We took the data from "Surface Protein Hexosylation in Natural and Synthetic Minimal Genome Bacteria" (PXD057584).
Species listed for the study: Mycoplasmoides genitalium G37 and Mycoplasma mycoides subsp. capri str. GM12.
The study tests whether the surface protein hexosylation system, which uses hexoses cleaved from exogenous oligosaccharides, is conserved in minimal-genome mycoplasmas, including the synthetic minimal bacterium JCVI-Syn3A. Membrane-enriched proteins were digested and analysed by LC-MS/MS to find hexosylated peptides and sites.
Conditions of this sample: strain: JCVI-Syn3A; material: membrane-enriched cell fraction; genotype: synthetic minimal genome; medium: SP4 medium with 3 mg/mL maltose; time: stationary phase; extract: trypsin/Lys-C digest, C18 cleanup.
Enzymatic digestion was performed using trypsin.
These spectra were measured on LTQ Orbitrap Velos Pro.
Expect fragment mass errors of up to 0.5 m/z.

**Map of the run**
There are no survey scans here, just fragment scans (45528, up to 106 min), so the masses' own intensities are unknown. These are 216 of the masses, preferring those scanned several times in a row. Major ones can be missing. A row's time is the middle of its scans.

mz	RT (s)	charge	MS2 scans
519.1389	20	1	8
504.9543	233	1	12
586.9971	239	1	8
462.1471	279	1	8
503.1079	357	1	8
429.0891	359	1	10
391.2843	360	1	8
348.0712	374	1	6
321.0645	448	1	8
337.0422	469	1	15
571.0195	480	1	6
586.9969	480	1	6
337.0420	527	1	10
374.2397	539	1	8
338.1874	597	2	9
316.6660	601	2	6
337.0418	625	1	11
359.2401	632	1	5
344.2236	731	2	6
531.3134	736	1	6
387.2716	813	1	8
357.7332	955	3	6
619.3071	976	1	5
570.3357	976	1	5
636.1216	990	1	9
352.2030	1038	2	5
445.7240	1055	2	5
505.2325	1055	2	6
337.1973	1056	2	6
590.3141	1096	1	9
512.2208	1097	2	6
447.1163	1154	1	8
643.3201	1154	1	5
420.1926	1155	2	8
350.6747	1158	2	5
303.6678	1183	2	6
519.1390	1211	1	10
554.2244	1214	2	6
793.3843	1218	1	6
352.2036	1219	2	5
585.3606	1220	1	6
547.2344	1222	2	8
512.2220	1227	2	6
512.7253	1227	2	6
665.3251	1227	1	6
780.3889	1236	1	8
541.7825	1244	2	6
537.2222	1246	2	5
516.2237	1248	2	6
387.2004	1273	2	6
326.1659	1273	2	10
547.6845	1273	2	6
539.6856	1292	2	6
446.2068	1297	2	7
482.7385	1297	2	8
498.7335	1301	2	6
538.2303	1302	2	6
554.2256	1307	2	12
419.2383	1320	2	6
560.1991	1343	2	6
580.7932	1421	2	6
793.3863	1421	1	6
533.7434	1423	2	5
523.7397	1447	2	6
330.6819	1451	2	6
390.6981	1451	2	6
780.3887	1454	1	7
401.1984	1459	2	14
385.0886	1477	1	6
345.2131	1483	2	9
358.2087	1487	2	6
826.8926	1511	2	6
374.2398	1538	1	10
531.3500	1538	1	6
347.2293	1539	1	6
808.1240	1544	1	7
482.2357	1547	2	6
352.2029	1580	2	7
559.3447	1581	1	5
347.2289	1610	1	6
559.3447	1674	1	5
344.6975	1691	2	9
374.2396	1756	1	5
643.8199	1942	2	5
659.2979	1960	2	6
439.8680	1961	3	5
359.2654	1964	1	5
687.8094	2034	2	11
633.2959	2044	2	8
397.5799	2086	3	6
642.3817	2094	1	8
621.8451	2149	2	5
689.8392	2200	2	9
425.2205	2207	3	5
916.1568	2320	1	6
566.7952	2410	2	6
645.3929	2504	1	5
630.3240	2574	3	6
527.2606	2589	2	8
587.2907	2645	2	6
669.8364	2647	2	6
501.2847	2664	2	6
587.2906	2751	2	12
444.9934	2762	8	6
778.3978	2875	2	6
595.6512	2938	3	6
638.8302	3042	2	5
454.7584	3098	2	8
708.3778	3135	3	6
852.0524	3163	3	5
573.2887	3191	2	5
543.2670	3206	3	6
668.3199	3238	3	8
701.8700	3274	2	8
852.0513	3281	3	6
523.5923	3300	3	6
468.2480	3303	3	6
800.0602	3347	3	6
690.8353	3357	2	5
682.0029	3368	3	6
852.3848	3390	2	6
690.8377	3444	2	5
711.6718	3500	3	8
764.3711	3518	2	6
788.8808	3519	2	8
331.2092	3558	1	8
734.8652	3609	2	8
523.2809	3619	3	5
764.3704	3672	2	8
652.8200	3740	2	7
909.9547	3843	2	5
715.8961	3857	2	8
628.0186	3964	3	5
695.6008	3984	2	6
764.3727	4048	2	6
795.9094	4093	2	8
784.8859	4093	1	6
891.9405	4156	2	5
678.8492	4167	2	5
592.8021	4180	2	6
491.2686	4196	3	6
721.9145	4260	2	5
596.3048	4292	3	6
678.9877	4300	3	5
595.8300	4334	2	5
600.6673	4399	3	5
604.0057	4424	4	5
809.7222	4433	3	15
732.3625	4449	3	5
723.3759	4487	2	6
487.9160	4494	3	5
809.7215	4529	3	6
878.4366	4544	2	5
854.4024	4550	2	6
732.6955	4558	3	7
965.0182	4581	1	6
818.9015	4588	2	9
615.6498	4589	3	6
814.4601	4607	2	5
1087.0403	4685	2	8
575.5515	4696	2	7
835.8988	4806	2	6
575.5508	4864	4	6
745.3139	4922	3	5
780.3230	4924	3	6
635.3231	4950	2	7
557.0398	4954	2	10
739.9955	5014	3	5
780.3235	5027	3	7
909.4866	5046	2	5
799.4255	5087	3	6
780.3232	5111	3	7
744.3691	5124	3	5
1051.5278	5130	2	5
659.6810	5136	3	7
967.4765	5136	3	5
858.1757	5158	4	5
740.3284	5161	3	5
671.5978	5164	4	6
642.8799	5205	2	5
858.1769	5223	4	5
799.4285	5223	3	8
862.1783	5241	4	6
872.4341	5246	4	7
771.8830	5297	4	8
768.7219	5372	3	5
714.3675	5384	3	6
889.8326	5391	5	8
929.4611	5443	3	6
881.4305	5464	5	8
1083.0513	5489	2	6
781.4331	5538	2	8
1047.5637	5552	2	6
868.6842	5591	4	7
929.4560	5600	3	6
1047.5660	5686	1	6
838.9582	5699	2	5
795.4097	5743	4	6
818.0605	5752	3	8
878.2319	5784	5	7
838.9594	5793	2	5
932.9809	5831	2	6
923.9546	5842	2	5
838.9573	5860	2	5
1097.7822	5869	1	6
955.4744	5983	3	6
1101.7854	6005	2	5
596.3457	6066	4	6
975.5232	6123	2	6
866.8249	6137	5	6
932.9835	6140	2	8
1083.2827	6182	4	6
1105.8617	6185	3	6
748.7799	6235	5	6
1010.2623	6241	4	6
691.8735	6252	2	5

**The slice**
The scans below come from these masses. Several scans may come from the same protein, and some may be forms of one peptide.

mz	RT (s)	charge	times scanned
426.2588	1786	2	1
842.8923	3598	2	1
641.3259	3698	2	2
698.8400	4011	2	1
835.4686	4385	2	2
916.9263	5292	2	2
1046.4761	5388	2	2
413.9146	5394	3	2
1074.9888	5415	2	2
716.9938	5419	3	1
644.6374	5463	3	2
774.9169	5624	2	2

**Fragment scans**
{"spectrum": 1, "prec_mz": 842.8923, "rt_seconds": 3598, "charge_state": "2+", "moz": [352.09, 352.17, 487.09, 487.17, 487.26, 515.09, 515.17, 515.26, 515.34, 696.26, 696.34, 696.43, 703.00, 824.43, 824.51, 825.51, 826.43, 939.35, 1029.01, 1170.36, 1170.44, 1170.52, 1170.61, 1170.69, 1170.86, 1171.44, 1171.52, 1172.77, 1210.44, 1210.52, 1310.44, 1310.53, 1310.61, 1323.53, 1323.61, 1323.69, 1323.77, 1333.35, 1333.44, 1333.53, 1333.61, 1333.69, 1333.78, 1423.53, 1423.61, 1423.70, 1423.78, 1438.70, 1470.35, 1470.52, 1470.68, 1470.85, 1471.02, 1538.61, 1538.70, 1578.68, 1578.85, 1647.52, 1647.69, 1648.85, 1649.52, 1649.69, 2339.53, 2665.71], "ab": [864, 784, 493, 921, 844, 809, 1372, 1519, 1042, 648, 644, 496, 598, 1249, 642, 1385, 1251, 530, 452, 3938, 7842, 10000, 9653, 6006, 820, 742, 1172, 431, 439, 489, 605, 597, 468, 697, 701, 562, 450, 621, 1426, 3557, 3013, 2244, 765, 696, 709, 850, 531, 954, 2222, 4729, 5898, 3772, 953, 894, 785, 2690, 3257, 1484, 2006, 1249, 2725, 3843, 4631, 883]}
Interpretation: ITHYPNC[+57.0215]NFYLDK
P(correct): 85%
Source protein: DJ-1 family protein (TS59_0507, A0AAE2EIJ9, Mycoplasma mycoides)
Interpreted peaks:
y9: 1170.52
y10: 1333.53
y11: 1470.68
b3: 352.09
b4: 515.26
b10: 1310.44
b11: 1423.70
b12: 1538.61
a4: 487.17

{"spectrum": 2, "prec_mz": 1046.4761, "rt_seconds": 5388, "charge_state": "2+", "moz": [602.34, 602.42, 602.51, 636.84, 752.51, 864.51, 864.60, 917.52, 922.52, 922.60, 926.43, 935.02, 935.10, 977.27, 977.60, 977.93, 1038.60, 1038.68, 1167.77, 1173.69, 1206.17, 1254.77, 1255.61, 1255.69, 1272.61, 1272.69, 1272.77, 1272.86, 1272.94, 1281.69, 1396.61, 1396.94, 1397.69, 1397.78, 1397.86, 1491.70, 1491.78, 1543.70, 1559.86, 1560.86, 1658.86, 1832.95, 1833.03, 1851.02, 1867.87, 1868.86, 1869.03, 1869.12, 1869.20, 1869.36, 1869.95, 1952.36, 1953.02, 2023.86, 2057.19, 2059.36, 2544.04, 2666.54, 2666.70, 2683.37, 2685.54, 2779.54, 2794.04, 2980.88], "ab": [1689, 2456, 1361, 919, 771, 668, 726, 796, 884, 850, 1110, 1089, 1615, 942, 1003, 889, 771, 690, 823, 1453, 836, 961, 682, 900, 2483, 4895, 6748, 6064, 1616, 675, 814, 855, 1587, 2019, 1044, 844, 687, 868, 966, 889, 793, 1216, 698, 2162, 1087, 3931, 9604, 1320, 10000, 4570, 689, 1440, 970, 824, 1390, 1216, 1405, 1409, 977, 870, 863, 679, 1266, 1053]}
Interpretation: VC[+57.0215]SWYDNESSYVSQLVR
P(correct): 90%
Source protein: Glyceraldehyde-3-phosphate dehydrogenase (gap, A0AAE2EJ88, Mycoplasma mycoides)
Interpreted peaks:
y5: 602.42
y7: 864.60
y9: 1038.60
y10: 1167.77
y11: 1281.69
y12: 1396.94
y13: 1559.86
y15: 1832.95
y13 isotope: 1560.86

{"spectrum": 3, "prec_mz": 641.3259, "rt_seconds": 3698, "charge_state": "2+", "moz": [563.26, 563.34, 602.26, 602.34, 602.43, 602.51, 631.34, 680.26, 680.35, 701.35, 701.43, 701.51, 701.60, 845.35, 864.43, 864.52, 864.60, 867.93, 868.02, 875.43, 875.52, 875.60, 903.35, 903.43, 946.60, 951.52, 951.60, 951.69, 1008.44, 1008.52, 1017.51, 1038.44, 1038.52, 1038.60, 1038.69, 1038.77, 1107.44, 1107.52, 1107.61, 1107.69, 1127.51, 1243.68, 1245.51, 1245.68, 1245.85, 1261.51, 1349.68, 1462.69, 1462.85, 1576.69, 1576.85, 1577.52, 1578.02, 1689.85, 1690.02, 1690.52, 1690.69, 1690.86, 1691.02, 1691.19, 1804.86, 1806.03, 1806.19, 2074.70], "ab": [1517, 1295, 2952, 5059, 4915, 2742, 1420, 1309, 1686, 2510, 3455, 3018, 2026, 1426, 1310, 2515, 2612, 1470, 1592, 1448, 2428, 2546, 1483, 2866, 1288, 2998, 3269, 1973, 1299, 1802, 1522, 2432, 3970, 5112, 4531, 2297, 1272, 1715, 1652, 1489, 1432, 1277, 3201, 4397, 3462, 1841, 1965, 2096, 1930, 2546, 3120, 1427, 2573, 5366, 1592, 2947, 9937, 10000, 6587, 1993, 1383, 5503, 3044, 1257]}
Relative to scan 2, this peptide measures about 810.30 Da lighter. The peaks in common include scan 2's y5, y7 and y9.
Interpretation: NESSYVSQLVR
P(correct): 90%
Source protein: Glyceraldehyde-3-phosphate dehydrogenase (gap, A0AAE2EJ88, Mycoplasma mycoides)
Interpreted peaks:
y5: 602.34
y6: 701.43
y7: 864.60
y8: 951.60
y9: 1038.60
b6: 680.35
b9: 1008.52
b10: 1107.52
b5-H2O: 563.26

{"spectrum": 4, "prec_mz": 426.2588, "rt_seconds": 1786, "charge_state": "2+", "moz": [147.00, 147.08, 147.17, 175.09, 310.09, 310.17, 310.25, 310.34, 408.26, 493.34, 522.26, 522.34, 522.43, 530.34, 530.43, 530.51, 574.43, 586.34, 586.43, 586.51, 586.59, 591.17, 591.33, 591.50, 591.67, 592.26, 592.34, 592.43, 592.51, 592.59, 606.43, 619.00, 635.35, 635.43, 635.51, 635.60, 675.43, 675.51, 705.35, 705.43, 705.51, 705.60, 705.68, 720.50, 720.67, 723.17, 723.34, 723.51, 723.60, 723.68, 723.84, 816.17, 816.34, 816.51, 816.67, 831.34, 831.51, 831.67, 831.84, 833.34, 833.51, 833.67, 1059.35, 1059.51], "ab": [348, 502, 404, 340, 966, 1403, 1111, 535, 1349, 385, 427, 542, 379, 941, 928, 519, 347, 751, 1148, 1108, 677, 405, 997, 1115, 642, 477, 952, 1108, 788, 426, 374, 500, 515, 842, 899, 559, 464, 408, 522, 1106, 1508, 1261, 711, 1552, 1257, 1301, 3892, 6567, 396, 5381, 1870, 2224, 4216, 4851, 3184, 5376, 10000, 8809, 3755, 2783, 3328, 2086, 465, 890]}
Interpretation: GAHNIVIK
P(correct): 55%
Source protein: DJ-1 family protein (TS59_0507, A0AAE2EIJ9, Mycoplasma mycoides), if the peptide is right
Interpreted peaks:
y1: 147.08
y5: 586.43
y6: 723.51
b5: 493.34
b6: 592.51
b7: 705.51
b6-H2O: 574.43

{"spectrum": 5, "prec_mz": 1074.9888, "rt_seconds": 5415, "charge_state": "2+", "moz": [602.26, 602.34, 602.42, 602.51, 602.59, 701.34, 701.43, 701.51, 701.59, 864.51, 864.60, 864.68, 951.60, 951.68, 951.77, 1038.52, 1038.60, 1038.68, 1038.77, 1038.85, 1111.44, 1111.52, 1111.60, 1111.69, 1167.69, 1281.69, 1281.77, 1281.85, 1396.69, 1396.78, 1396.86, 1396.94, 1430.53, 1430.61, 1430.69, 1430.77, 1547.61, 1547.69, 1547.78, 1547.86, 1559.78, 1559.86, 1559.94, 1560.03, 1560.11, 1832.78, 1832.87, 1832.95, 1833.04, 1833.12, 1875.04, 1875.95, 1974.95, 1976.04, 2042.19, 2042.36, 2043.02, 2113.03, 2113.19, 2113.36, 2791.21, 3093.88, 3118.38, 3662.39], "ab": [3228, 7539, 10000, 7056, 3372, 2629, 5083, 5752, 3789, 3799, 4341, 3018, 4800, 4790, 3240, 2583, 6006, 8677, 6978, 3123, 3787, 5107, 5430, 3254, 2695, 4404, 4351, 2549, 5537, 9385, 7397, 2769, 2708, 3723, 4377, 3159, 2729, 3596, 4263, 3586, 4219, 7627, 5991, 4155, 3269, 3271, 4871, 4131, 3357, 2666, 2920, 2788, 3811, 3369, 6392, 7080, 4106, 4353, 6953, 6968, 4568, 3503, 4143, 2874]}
Relative to scan 2, the neutral mass is about 57.03 Da heavier. Recurring here: that scan's y5, y7, y9, y10, y11, y12, y13 and y15.
Interpretation: [+57.0215]-VC[+57.0215]SWYDNESSYVSQLVR
P(correct): 85%
Source protein: Glyceraldehyde-3-phosphate dehydrogenase (gap, A0AAE2EJ88, Mycoplasma mycoides)
Interpreted peaks:
y5: 602.42
y6: 701.51
y7: 864.60
y8: 951.60
y9: 1038.68
y10: 1167.69
y11: 1281.69
y12: 1396.78
y13: 1559.86
y15: 1832.87
b8: 1111.60
b12: 1547.78
b16: 1974.95
b11-H2O: 1430.69
b16 isotope: 1976.04

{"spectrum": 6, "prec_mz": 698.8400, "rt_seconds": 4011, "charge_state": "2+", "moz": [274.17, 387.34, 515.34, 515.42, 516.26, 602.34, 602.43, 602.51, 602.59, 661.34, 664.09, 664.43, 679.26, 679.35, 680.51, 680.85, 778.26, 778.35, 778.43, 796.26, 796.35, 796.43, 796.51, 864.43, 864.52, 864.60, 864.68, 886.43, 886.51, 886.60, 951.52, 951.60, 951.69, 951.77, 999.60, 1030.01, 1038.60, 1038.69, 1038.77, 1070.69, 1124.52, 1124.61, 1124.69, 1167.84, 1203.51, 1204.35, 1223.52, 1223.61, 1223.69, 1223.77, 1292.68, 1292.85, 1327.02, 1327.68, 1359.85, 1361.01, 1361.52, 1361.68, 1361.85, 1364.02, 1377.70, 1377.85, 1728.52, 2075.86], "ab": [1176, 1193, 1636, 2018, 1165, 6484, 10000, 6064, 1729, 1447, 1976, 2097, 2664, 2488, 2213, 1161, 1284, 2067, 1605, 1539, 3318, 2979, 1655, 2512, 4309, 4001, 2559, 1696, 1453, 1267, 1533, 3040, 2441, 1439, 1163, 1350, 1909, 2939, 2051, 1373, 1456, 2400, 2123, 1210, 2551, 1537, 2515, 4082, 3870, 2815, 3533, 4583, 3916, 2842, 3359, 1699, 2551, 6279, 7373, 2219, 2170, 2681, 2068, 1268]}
Compared with scan 3, this peptide measures about 115.03 Da heavier. The peaks in common include scan 3's y5, y7, y8 and y9.
Interpretation: DNESSYVSQLVR
P(correct): 90%
Source protein: Glyceraldehyde-3-phosphate dehydrogenase (gap, A0AAE2EJ88, Mycoplasma mycoides)
Interpreted peaks:
y2: 274.17
y3: 387.34
y4: 515.42
y5: 602.43
y7: 864.52
y8: 951.60
y9: 1038.69
y10: 1167.84
b6-NH3: 679.26
b7-NH3: 778.35

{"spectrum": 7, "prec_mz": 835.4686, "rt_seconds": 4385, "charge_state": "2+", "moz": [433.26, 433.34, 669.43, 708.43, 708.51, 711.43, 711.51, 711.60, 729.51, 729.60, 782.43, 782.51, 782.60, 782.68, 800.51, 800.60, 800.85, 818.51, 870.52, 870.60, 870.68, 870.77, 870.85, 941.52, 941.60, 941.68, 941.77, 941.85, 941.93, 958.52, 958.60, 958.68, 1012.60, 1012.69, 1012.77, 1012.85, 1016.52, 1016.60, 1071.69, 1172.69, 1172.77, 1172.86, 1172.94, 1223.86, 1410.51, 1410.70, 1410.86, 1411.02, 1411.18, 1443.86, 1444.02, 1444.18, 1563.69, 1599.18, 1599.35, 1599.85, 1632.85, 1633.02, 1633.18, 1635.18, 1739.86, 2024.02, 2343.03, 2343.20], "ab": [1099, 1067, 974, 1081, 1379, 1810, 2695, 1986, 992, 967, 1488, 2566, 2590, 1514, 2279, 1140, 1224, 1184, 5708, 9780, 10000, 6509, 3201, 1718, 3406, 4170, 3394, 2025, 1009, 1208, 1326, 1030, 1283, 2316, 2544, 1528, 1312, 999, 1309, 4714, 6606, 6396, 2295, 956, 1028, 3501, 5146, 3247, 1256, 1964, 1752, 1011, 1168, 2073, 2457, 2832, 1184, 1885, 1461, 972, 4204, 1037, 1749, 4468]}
Interpretation: LIASIC[+57.0215]AAPQVIGQTK
P(correct): 90%
Source protein: DJ-1 family protein (TS59_0507, A0AAE2EIJ9, Mycoplasma mycoides)
Interpreted peaks:
y4: 433.26
y8: 870.68
y9: 941.68
y10: 1012.77
y11: 1172.77
y14: 1443.86
b7: 729.51
b8: 800.51
b7-H2O: 711.51
b8-H2O: 782.60

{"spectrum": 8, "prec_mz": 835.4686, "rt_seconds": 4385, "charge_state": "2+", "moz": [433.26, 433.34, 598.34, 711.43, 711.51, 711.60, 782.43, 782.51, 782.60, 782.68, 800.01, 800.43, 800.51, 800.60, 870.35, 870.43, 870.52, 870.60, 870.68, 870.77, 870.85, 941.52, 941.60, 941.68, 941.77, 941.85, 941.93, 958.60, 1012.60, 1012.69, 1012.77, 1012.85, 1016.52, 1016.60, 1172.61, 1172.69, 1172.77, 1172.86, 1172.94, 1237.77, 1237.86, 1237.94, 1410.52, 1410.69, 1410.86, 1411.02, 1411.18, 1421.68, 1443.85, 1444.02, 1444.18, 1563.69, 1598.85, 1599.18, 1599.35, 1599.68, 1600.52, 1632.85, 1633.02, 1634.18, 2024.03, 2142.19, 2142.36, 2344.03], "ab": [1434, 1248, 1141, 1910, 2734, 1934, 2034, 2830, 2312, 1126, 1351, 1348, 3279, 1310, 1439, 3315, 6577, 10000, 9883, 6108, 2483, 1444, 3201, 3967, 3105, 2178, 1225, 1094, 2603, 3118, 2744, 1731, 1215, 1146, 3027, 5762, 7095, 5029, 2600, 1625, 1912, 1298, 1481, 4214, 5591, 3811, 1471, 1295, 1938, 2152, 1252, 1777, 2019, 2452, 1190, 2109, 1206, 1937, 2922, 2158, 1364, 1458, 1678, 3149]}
The same precursor as scan 7 and at about the same time. Recurring here: that scan's b8, y4, y8, y9, y10, y11 and y14.
Interpretation: LIASIC[+57.0215]AAPQVIGQTK
P(correct): 90%
Source protein: DJ-1 family protein (TS59_0507, A0AAE2EIJ9, Mycoplasma mycoides)
Interpreted peaks:
y4: 433.26
y8: 870.60
y9: 941.68
y10: 1012.69
y11: 1172.77
y14: 1444.02
b8: 800.51
b12: 1237.86
b7-H2O: 711.51
b8-H2O: 782.51

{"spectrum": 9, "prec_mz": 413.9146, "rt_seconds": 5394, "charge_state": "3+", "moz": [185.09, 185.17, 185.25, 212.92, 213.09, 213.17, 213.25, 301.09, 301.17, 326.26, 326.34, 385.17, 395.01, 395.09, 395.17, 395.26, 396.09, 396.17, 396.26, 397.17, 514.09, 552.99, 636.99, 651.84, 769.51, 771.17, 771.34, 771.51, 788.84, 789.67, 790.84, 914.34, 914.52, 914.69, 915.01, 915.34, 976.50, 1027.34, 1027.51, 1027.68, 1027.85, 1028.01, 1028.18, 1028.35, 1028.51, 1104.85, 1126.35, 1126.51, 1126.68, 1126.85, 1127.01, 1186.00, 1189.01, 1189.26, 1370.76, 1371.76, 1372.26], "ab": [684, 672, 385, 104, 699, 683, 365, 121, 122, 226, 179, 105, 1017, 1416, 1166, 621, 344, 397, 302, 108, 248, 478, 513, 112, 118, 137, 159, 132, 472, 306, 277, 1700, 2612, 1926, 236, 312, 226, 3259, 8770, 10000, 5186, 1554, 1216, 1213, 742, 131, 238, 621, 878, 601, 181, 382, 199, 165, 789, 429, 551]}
Interpretation: LVIPIC[+57.0215]HFLK
P(correct): 75%
Source protein: Fido domain-containing protein (TS59_1124, A0AAE2EIA2, Mycoplasma mycoides), if the peptide is right
Interpreted peaks:
y7: 914.52
y8: 1027.68
y9: 1126.68
b2: 213.09
b3: 326.26
a2: 185.09

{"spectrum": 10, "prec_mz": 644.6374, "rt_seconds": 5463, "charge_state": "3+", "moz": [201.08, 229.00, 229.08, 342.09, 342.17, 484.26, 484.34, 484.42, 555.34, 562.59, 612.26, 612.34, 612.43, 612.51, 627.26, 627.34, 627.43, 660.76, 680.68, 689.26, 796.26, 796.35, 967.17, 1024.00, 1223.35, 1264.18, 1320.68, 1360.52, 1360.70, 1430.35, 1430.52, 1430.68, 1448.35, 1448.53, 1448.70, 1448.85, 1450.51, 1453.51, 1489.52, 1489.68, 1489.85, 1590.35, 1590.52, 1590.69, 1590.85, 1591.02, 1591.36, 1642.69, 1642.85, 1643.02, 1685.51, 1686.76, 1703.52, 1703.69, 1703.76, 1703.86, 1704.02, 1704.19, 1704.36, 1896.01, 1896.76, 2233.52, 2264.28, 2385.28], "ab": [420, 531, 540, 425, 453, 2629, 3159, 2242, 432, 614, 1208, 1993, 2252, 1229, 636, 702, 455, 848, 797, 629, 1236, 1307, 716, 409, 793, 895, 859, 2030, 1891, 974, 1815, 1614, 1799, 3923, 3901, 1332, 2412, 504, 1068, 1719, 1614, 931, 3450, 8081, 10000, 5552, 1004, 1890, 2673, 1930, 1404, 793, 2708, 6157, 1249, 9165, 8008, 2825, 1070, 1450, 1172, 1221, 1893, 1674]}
Interpretation: not identified

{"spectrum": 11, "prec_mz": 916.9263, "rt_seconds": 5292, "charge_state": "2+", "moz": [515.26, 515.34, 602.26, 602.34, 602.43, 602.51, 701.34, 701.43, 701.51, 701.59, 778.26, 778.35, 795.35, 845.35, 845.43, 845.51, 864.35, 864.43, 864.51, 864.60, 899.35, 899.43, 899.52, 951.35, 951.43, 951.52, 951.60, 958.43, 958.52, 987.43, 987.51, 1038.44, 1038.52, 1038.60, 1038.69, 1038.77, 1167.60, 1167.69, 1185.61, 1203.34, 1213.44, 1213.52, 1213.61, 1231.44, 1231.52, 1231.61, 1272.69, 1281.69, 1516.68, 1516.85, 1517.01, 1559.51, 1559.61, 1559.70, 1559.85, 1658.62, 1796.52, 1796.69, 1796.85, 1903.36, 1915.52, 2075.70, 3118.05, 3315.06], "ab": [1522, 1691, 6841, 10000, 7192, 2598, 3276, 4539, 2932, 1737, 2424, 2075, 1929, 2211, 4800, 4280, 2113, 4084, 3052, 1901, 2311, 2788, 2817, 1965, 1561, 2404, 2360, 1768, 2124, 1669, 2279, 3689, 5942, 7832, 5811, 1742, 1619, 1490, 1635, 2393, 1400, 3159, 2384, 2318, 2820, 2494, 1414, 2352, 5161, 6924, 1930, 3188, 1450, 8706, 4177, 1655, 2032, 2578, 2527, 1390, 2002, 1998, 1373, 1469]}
Relative to scan 2, the neutral mass is about 259.10 Da lighter. Recurring here: that scan's y5, y7, y9, y10, y11 and y13.
Interpretation: SWYDNESSYVSQLVR
P(correct): 99%
Source protein: Glyceraldehyde-3-phosphate dehydrogenase (gap, A0AAE2EJ88, Mycoplasma mycoides)
Interpreted peaks:
y4: 515.34
y5: 602.34
y6: 701.43
y7: 864.43
y8: 951.52
y9: 1038.60
y10: 1167.60
y11: 1281.69
y13: 1559.70
b6: 795.35
b10: 1231.52
b14: 1658.62
b6-NH3: 778.26
b10-H2O: 1213.52

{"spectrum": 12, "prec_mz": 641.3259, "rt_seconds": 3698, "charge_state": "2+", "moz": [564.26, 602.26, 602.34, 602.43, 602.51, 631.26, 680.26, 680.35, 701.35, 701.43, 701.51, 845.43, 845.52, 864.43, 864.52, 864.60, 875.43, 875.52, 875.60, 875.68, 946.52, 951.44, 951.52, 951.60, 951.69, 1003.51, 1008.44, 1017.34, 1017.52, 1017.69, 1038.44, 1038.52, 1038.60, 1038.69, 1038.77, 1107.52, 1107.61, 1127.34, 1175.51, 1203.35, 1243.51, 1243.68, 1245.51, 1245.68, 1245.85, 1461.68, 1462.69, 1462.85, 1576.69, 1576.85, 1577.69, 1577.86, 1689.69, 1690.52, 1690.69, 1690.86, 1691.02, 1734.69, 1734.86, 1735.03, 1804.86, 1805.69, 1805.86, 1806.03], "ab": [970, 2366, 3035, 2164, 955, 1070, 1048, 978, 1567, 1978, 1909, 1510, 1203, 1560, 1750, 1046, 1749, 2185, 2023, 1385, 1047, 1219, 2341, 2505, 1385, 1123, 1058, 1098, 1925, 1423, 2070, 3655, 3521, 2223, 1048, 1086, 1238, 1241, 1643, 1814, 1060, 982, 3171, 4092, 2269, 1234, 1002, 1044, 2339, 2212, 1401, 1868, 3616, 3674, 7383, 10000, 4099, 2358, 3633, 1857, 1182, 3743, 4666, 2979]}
Same precursor as scan 3 and at about the same time. Shared peaks include scan 3's b6, b9, b10, y5, y6, y7, y8 and y9.
Interpretation: NESSYVSQLVR
P(correct): 90%
Source protein: Glyceraldehyde-3-phosphate dehydrogenase (gap, A0AAE2EJ88, Mycoplasma mycoides)
Interpreted peaks:
y5: 602.34
y6: 701.43
y7: 864.52
y8: 951.60
y9: 1038.52
b6: 680.26
b9: 1008.44
b10: 1107.61
b5-NH3: 564.26

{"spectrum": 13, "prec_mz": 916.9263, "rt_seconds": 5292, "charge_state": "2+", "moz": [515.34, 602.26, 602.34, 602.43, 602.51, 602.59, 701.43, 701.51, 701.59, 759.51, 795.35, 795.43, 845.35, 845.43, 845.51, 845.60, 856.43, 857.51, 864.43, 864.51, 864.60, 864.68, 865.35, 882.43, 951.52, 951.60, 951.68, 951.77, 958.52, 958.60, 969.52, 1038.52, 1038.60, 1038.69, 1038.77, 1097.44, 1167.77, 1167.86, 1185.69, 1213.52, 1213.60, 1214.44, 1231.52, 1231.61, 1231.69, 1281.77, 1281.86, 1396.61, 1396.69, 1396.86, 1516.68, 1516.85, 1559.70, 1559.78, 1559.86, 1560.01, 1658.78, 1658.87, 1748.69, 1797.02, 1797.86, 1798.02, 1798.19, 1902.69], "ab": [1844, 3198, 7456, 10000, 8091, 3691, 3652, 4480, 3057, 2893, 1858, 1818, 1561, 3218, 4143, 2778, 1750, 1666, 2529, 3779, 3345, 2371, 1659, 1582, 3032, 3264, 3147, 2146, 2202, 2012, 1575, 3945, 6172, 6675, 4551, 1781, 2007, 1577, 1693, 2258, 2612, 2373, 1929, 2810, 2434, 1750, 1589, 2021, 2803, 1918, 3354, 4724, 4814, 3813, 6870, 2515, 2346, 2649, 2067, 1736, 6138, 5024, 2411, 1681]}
The same precursor as scan 11 and at about the same time. The peaks in common include scan 11's y5, y6, y7, y8, y9, y10, y11 and y13.
Interpretation: SWYDNESSYVSQLVR
P(correct): 99%
Source protein: Glyceraldehyde-3-phosphate dehydrogenase (gap, A0AAE2EJ88, Mycoplasma mycoides)
Interpreted peaks:
y4: 515.34
y5: 602.43
y6: 701.51
y7: 864.51
y8: 951.60
y9: 1038.69
y10: 1167.77
y11: 1281.77
y12: 1396.69
y13: 1559.86
b6: 795.35
b7: 882.43
b8: 969.52
b10: 1231.61
b14: 1658.87
b10-H2O: 1213.60
b10-H2O isotope: 1214.44

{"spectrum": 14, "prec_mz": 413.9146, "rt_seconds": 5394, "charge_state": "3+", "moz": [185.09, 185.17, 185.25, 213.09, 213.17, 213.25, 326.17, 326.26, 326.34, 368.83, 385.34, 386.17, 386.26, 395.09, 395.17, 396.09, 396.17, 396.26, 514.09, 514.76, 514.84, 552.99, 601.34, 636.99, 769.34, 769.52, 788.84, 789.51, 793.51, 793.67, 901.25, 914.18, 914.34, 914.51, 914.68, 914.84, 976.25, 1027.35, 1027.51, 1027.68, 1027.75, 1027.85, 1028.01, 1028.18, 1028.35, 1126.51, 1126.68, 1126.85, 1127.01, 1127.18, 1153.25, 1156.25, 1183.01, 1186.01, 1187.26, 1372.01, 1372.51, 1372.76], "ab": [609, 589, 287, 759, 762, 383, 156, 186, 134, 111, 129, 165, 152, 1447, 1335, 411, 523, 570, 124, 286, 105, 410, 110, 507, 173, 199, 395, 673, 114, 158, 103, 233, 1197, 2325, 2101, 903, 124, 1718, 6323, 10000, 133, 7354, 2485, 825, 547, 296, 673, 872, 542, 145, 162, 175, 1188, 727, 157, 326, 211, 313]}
Interpretation: LVIPIC[+57.0215]HFLK
P(correct): 75%
Source protein: Fido domain-containing protein (TS59_1124, A0AAE2EIA2, Mycoplasma mycoides), if the peptide is right
Interpreted peaks:
y7: 914.51
y8: 1027.68
y8++: 514.76
y9: 1126.85
b2: 213.17
a2: 185.09

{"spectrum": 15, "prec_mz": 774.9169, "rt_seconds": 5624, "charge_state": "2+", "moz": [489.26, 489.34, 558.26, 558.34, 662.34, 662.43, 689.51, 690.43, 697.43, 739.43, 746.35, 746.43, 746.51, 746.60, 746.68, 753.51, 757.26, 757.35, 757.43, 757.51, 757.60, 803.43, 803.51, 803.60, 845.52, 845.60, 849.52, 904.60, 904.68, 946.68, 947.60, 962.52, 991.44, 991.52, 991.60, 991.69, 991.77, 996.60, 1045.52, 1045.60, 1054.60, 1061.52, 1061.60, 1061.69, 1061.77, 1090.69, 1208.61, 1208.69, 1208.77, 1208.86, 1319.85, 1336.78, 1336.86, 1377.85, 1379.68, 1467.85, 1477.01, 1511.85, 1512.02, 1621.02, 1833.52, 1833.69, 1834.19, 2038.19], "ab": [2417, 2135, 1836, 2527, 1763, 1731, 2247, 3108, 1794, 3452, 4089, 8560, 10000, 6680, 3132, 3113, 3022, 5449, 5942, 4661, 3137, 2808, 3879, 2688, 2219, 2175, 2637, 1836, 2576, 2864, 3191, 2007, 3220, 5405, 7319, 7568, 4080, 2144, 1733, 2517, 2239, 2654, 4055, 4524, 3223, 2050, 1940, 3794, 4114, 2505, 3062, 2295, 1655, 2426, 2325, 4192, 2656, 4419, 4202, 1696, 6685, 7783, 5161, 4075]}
Interpretation: LVDMVSTIDSLEVK
P(correct): 80%
Source protein: DJ-1 family protein (TS59_0507, A0AAE2EIJ9, Mycoplasma mycoides), if the peptide is right
Interpreted peaks:
y6: 690.43
y7: 803.51
y8: 904.68
y9: 991.69
y10: 1090.69
y12: 1336.78
b5: 558.34
b7: 746.51
b10: 1061.69
a9: 946.68

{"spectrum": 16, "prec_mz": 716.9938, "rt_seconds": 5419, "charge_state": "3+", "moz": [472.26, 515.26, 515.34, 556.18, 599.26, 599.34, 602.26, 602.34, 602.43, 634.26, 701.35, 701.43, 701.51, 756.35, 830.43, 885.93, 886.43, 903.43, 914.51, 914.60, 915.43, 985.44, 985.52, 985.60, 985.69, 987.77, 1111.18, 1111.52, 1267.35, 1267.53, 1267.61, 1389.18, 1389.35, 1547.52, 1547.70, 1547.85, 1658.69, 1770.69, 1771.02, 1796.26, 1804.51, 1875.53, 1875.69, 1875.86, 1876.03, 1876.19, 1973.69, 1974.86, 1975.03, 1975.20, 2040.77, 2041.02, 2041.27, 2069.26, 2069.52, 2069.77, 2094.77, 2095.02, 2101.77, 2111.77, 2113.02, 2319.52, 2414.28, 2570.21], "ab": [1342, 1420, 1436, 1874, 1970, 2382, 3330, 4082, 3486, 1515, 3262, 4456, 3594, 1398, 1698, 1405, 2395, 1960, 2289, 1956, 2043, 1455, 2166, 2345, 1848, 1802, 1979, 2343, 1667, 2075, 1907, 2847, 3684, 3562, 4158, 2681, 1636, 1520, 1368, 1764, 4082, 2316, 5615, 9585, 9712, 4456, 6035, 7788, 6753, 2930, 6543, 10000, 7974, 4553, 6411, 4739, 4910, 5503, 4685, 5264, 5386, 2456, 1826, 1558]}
Interpretation: [+57.0215]-VC[+57.0215]SWYDNESSYVSQLVR
P(correct): 25%
Next best: VC[+57.0215]SWYDNE[+57.0215]SSYVSQLVR (confidence 5%); VC[+57.0215]SWYD[+57.0215]NESSYVSQLVR (confidence 5%)
Positional isomers that this scan does not fully resolve.
Source protein: Glyceraldehyde-3-phosphate dehydrogenase (gap, A0AAE2EJ88, Mycoplasma mycoides), if the peptide is right
Interpreted peaks for the leading candidate:
y4: 515.34
y5: 602.34
y6: 701.43
b8: 1111.52
b8++: 556.18
b12: 1547.70
b15: 1876.03
b16: 1975.03
b10-H2O: 1267.53
b10-H2O++: 634.26
b16++ or y16-H2O++: 987.77

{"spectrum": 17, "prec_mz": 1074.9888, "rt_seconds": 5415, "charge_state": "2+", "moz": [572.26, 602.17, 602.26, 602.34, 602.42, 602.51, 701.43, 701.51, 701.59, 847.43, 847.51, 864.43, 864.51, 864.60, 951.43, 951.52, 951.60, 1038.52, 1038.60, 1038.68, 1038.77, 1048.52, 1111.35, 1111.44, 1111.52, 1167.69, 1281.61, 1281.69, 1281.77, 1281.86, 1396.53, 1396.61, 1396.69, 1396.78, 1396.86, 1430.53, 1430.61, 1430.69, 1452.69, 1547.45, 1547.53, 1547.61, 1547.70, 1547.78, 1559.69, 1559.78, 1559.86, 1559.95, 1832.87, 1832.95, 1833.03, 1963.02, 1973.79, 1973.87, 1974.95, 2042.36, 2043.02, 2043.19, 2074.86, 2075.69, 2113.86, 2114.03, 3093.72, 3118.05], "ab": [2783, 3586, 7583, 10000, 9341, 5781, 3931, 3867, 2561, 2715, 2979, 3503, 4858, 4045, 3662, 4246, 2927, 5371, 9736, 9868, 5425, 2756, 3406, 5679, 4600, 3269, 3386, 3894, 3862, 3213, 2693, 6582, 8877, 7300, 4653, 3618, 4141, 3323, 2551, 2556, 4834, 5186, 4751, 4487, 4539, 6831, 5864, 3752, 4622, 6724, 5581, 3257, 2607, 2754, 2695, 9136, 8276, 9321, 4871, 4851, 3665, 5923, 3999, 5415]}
Same precursor as scan 5 and at about the same time. Recurring here: scan 5's y7, y8, y9, y10, y11, y12, y13 and y15.
Interpretation: [+57.0215]-VC[+57.0215]SWYDNESSYVSQLVR
P(correct): 85%
Source protein: Glyceraldehyde-3-phosphate dehydrogenase (gap, A0AAE2EJ88, Mycoplasma mycoides)
Interpreted peaks:
y5: 602.34
y6: 701.43
y7: 864.51
y8: 951.52
y9: 1038.68
y10: 1167.69
y11: 1281.69
y12: 1396.69
y13: 1559.78
y15: 1832.95
b8: 1111.44
b12: 1547.61
y7-NH3: 847.51
b4-H2O: 572.26
b11-H2O: 1430.61

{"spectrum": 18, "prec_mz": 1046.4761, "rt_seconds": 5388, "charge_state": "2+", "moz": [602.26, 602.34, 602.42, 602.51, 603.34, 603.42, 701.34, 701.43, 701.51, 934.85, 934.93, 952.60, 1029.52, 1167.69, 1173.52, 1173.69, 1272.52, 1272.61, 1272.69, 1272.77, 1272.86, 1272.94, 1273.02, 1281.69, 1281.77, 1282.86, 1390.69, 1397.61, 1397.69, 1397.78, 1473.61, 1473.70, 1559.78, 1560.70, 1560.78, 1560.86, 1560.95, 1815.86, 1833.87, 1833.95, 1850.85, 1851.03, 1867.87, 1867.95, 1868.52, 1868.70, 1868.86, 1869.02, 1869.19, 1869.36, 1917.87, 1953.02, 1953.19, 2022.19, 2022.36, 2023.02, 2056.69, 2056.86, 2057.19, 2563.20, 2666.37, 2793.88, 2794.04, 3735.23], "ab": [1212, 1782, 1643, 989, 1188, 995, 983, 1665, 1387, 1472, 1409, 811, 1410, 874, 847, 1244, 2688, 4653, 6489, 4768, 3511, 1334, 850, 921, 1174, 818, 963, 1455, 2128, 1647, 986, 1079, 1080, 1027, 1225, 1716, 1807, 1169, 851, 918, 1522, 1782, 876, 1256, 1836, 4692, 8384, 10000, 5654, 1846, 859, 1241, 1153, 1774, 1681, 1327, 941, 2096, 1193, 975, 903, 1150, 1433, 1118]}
The same precursor as scan 2 and at about the same time. Recurring here: scan 2's y5, y10, y11 and y13.
Interpretation: VC[+57.0215]SWYDNESSYVSQLVR
P(correct): 90%
Source protein: Glyceraldehyde-3-phosphate dehydrogenase (gap, A0AAE2EJ88, Mycoplasma mycoides)
Interpreted peaks:
y5: 602.34
y6: 701.43
y10: 1167.69
y11: 1281.77
y13: 1559.78
b16: 1917.87
y15-NH3: 1815.86
b12-NH3: 1473.70
b13-NH3: 1560.78
y11 isotope: 1282.86
y13 isotope: 1560.70

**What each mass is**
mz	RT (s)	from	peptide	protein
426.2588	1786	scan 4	GAHNIVIK (uncertain)	DJ-1 family protein (A0AAE2EIJ9), if the peptide is right
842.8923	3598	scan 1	ITHYPNC[+57.0215]NFYLDK	DJ-1 family protein (A0AAE2EIJ9)
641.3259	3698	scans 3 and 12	NESSYVSQLVR	gap
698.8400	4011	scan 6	DNESSYVSQLVR	gap
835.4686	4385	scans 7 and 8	LIASIC[+57.0215]AAPQVIGQTK	DJ-1 family protein (A0AAE2EIJ9)
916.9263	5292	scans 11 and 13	SWYDNESSYVSQLVR	gap
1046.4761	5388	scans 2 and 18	VC[+57.0215]SWYDNESSYVSQLVR	gap
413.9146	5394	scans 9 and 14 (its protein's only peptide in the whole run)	LVIPIC[+57.0215]HFLK (uncertain)	Fido domain-containing protein (A0AAE2EIA2), if the peptide is right (rests on one peptide)
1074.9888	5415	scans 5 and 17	[+57.0215]-VC[+57.0215]SWYDNESSYVSQLVR	gap
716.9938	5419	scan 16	[+57.0215]-VC[+57.0215]SWYDNESSYVSQLVR (only a guess)	gap, if the peptide is right
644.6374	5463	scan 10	unknown	-
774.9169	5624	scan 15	LVDMVSTIDSLEVK (uncertain)	DJ-1 family protein (A0AAE2EIJ9), if the peptide is right

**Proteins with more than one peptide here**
- Scans 1, 7 and 8: 2 peptides of DJ-1 family protein (TS59_0507, A0AAE2EIJ9, Mycoplasma mycoides). These scans cover residues 97-112 and 119-131 of its 183 residues. Scans 4 and 15 may belong here too.
- Scans 2, 3, 5, 6, 11, 12, 13, 17 and 18: 4 peptides of Glyceraldehyde-3-phosphate dehydrogenase (gap, A0AAE2EJ88, Mycoplasma mycoides). These scans cover residues 314-330 of its 338 residues. Scan 16 may belong here too.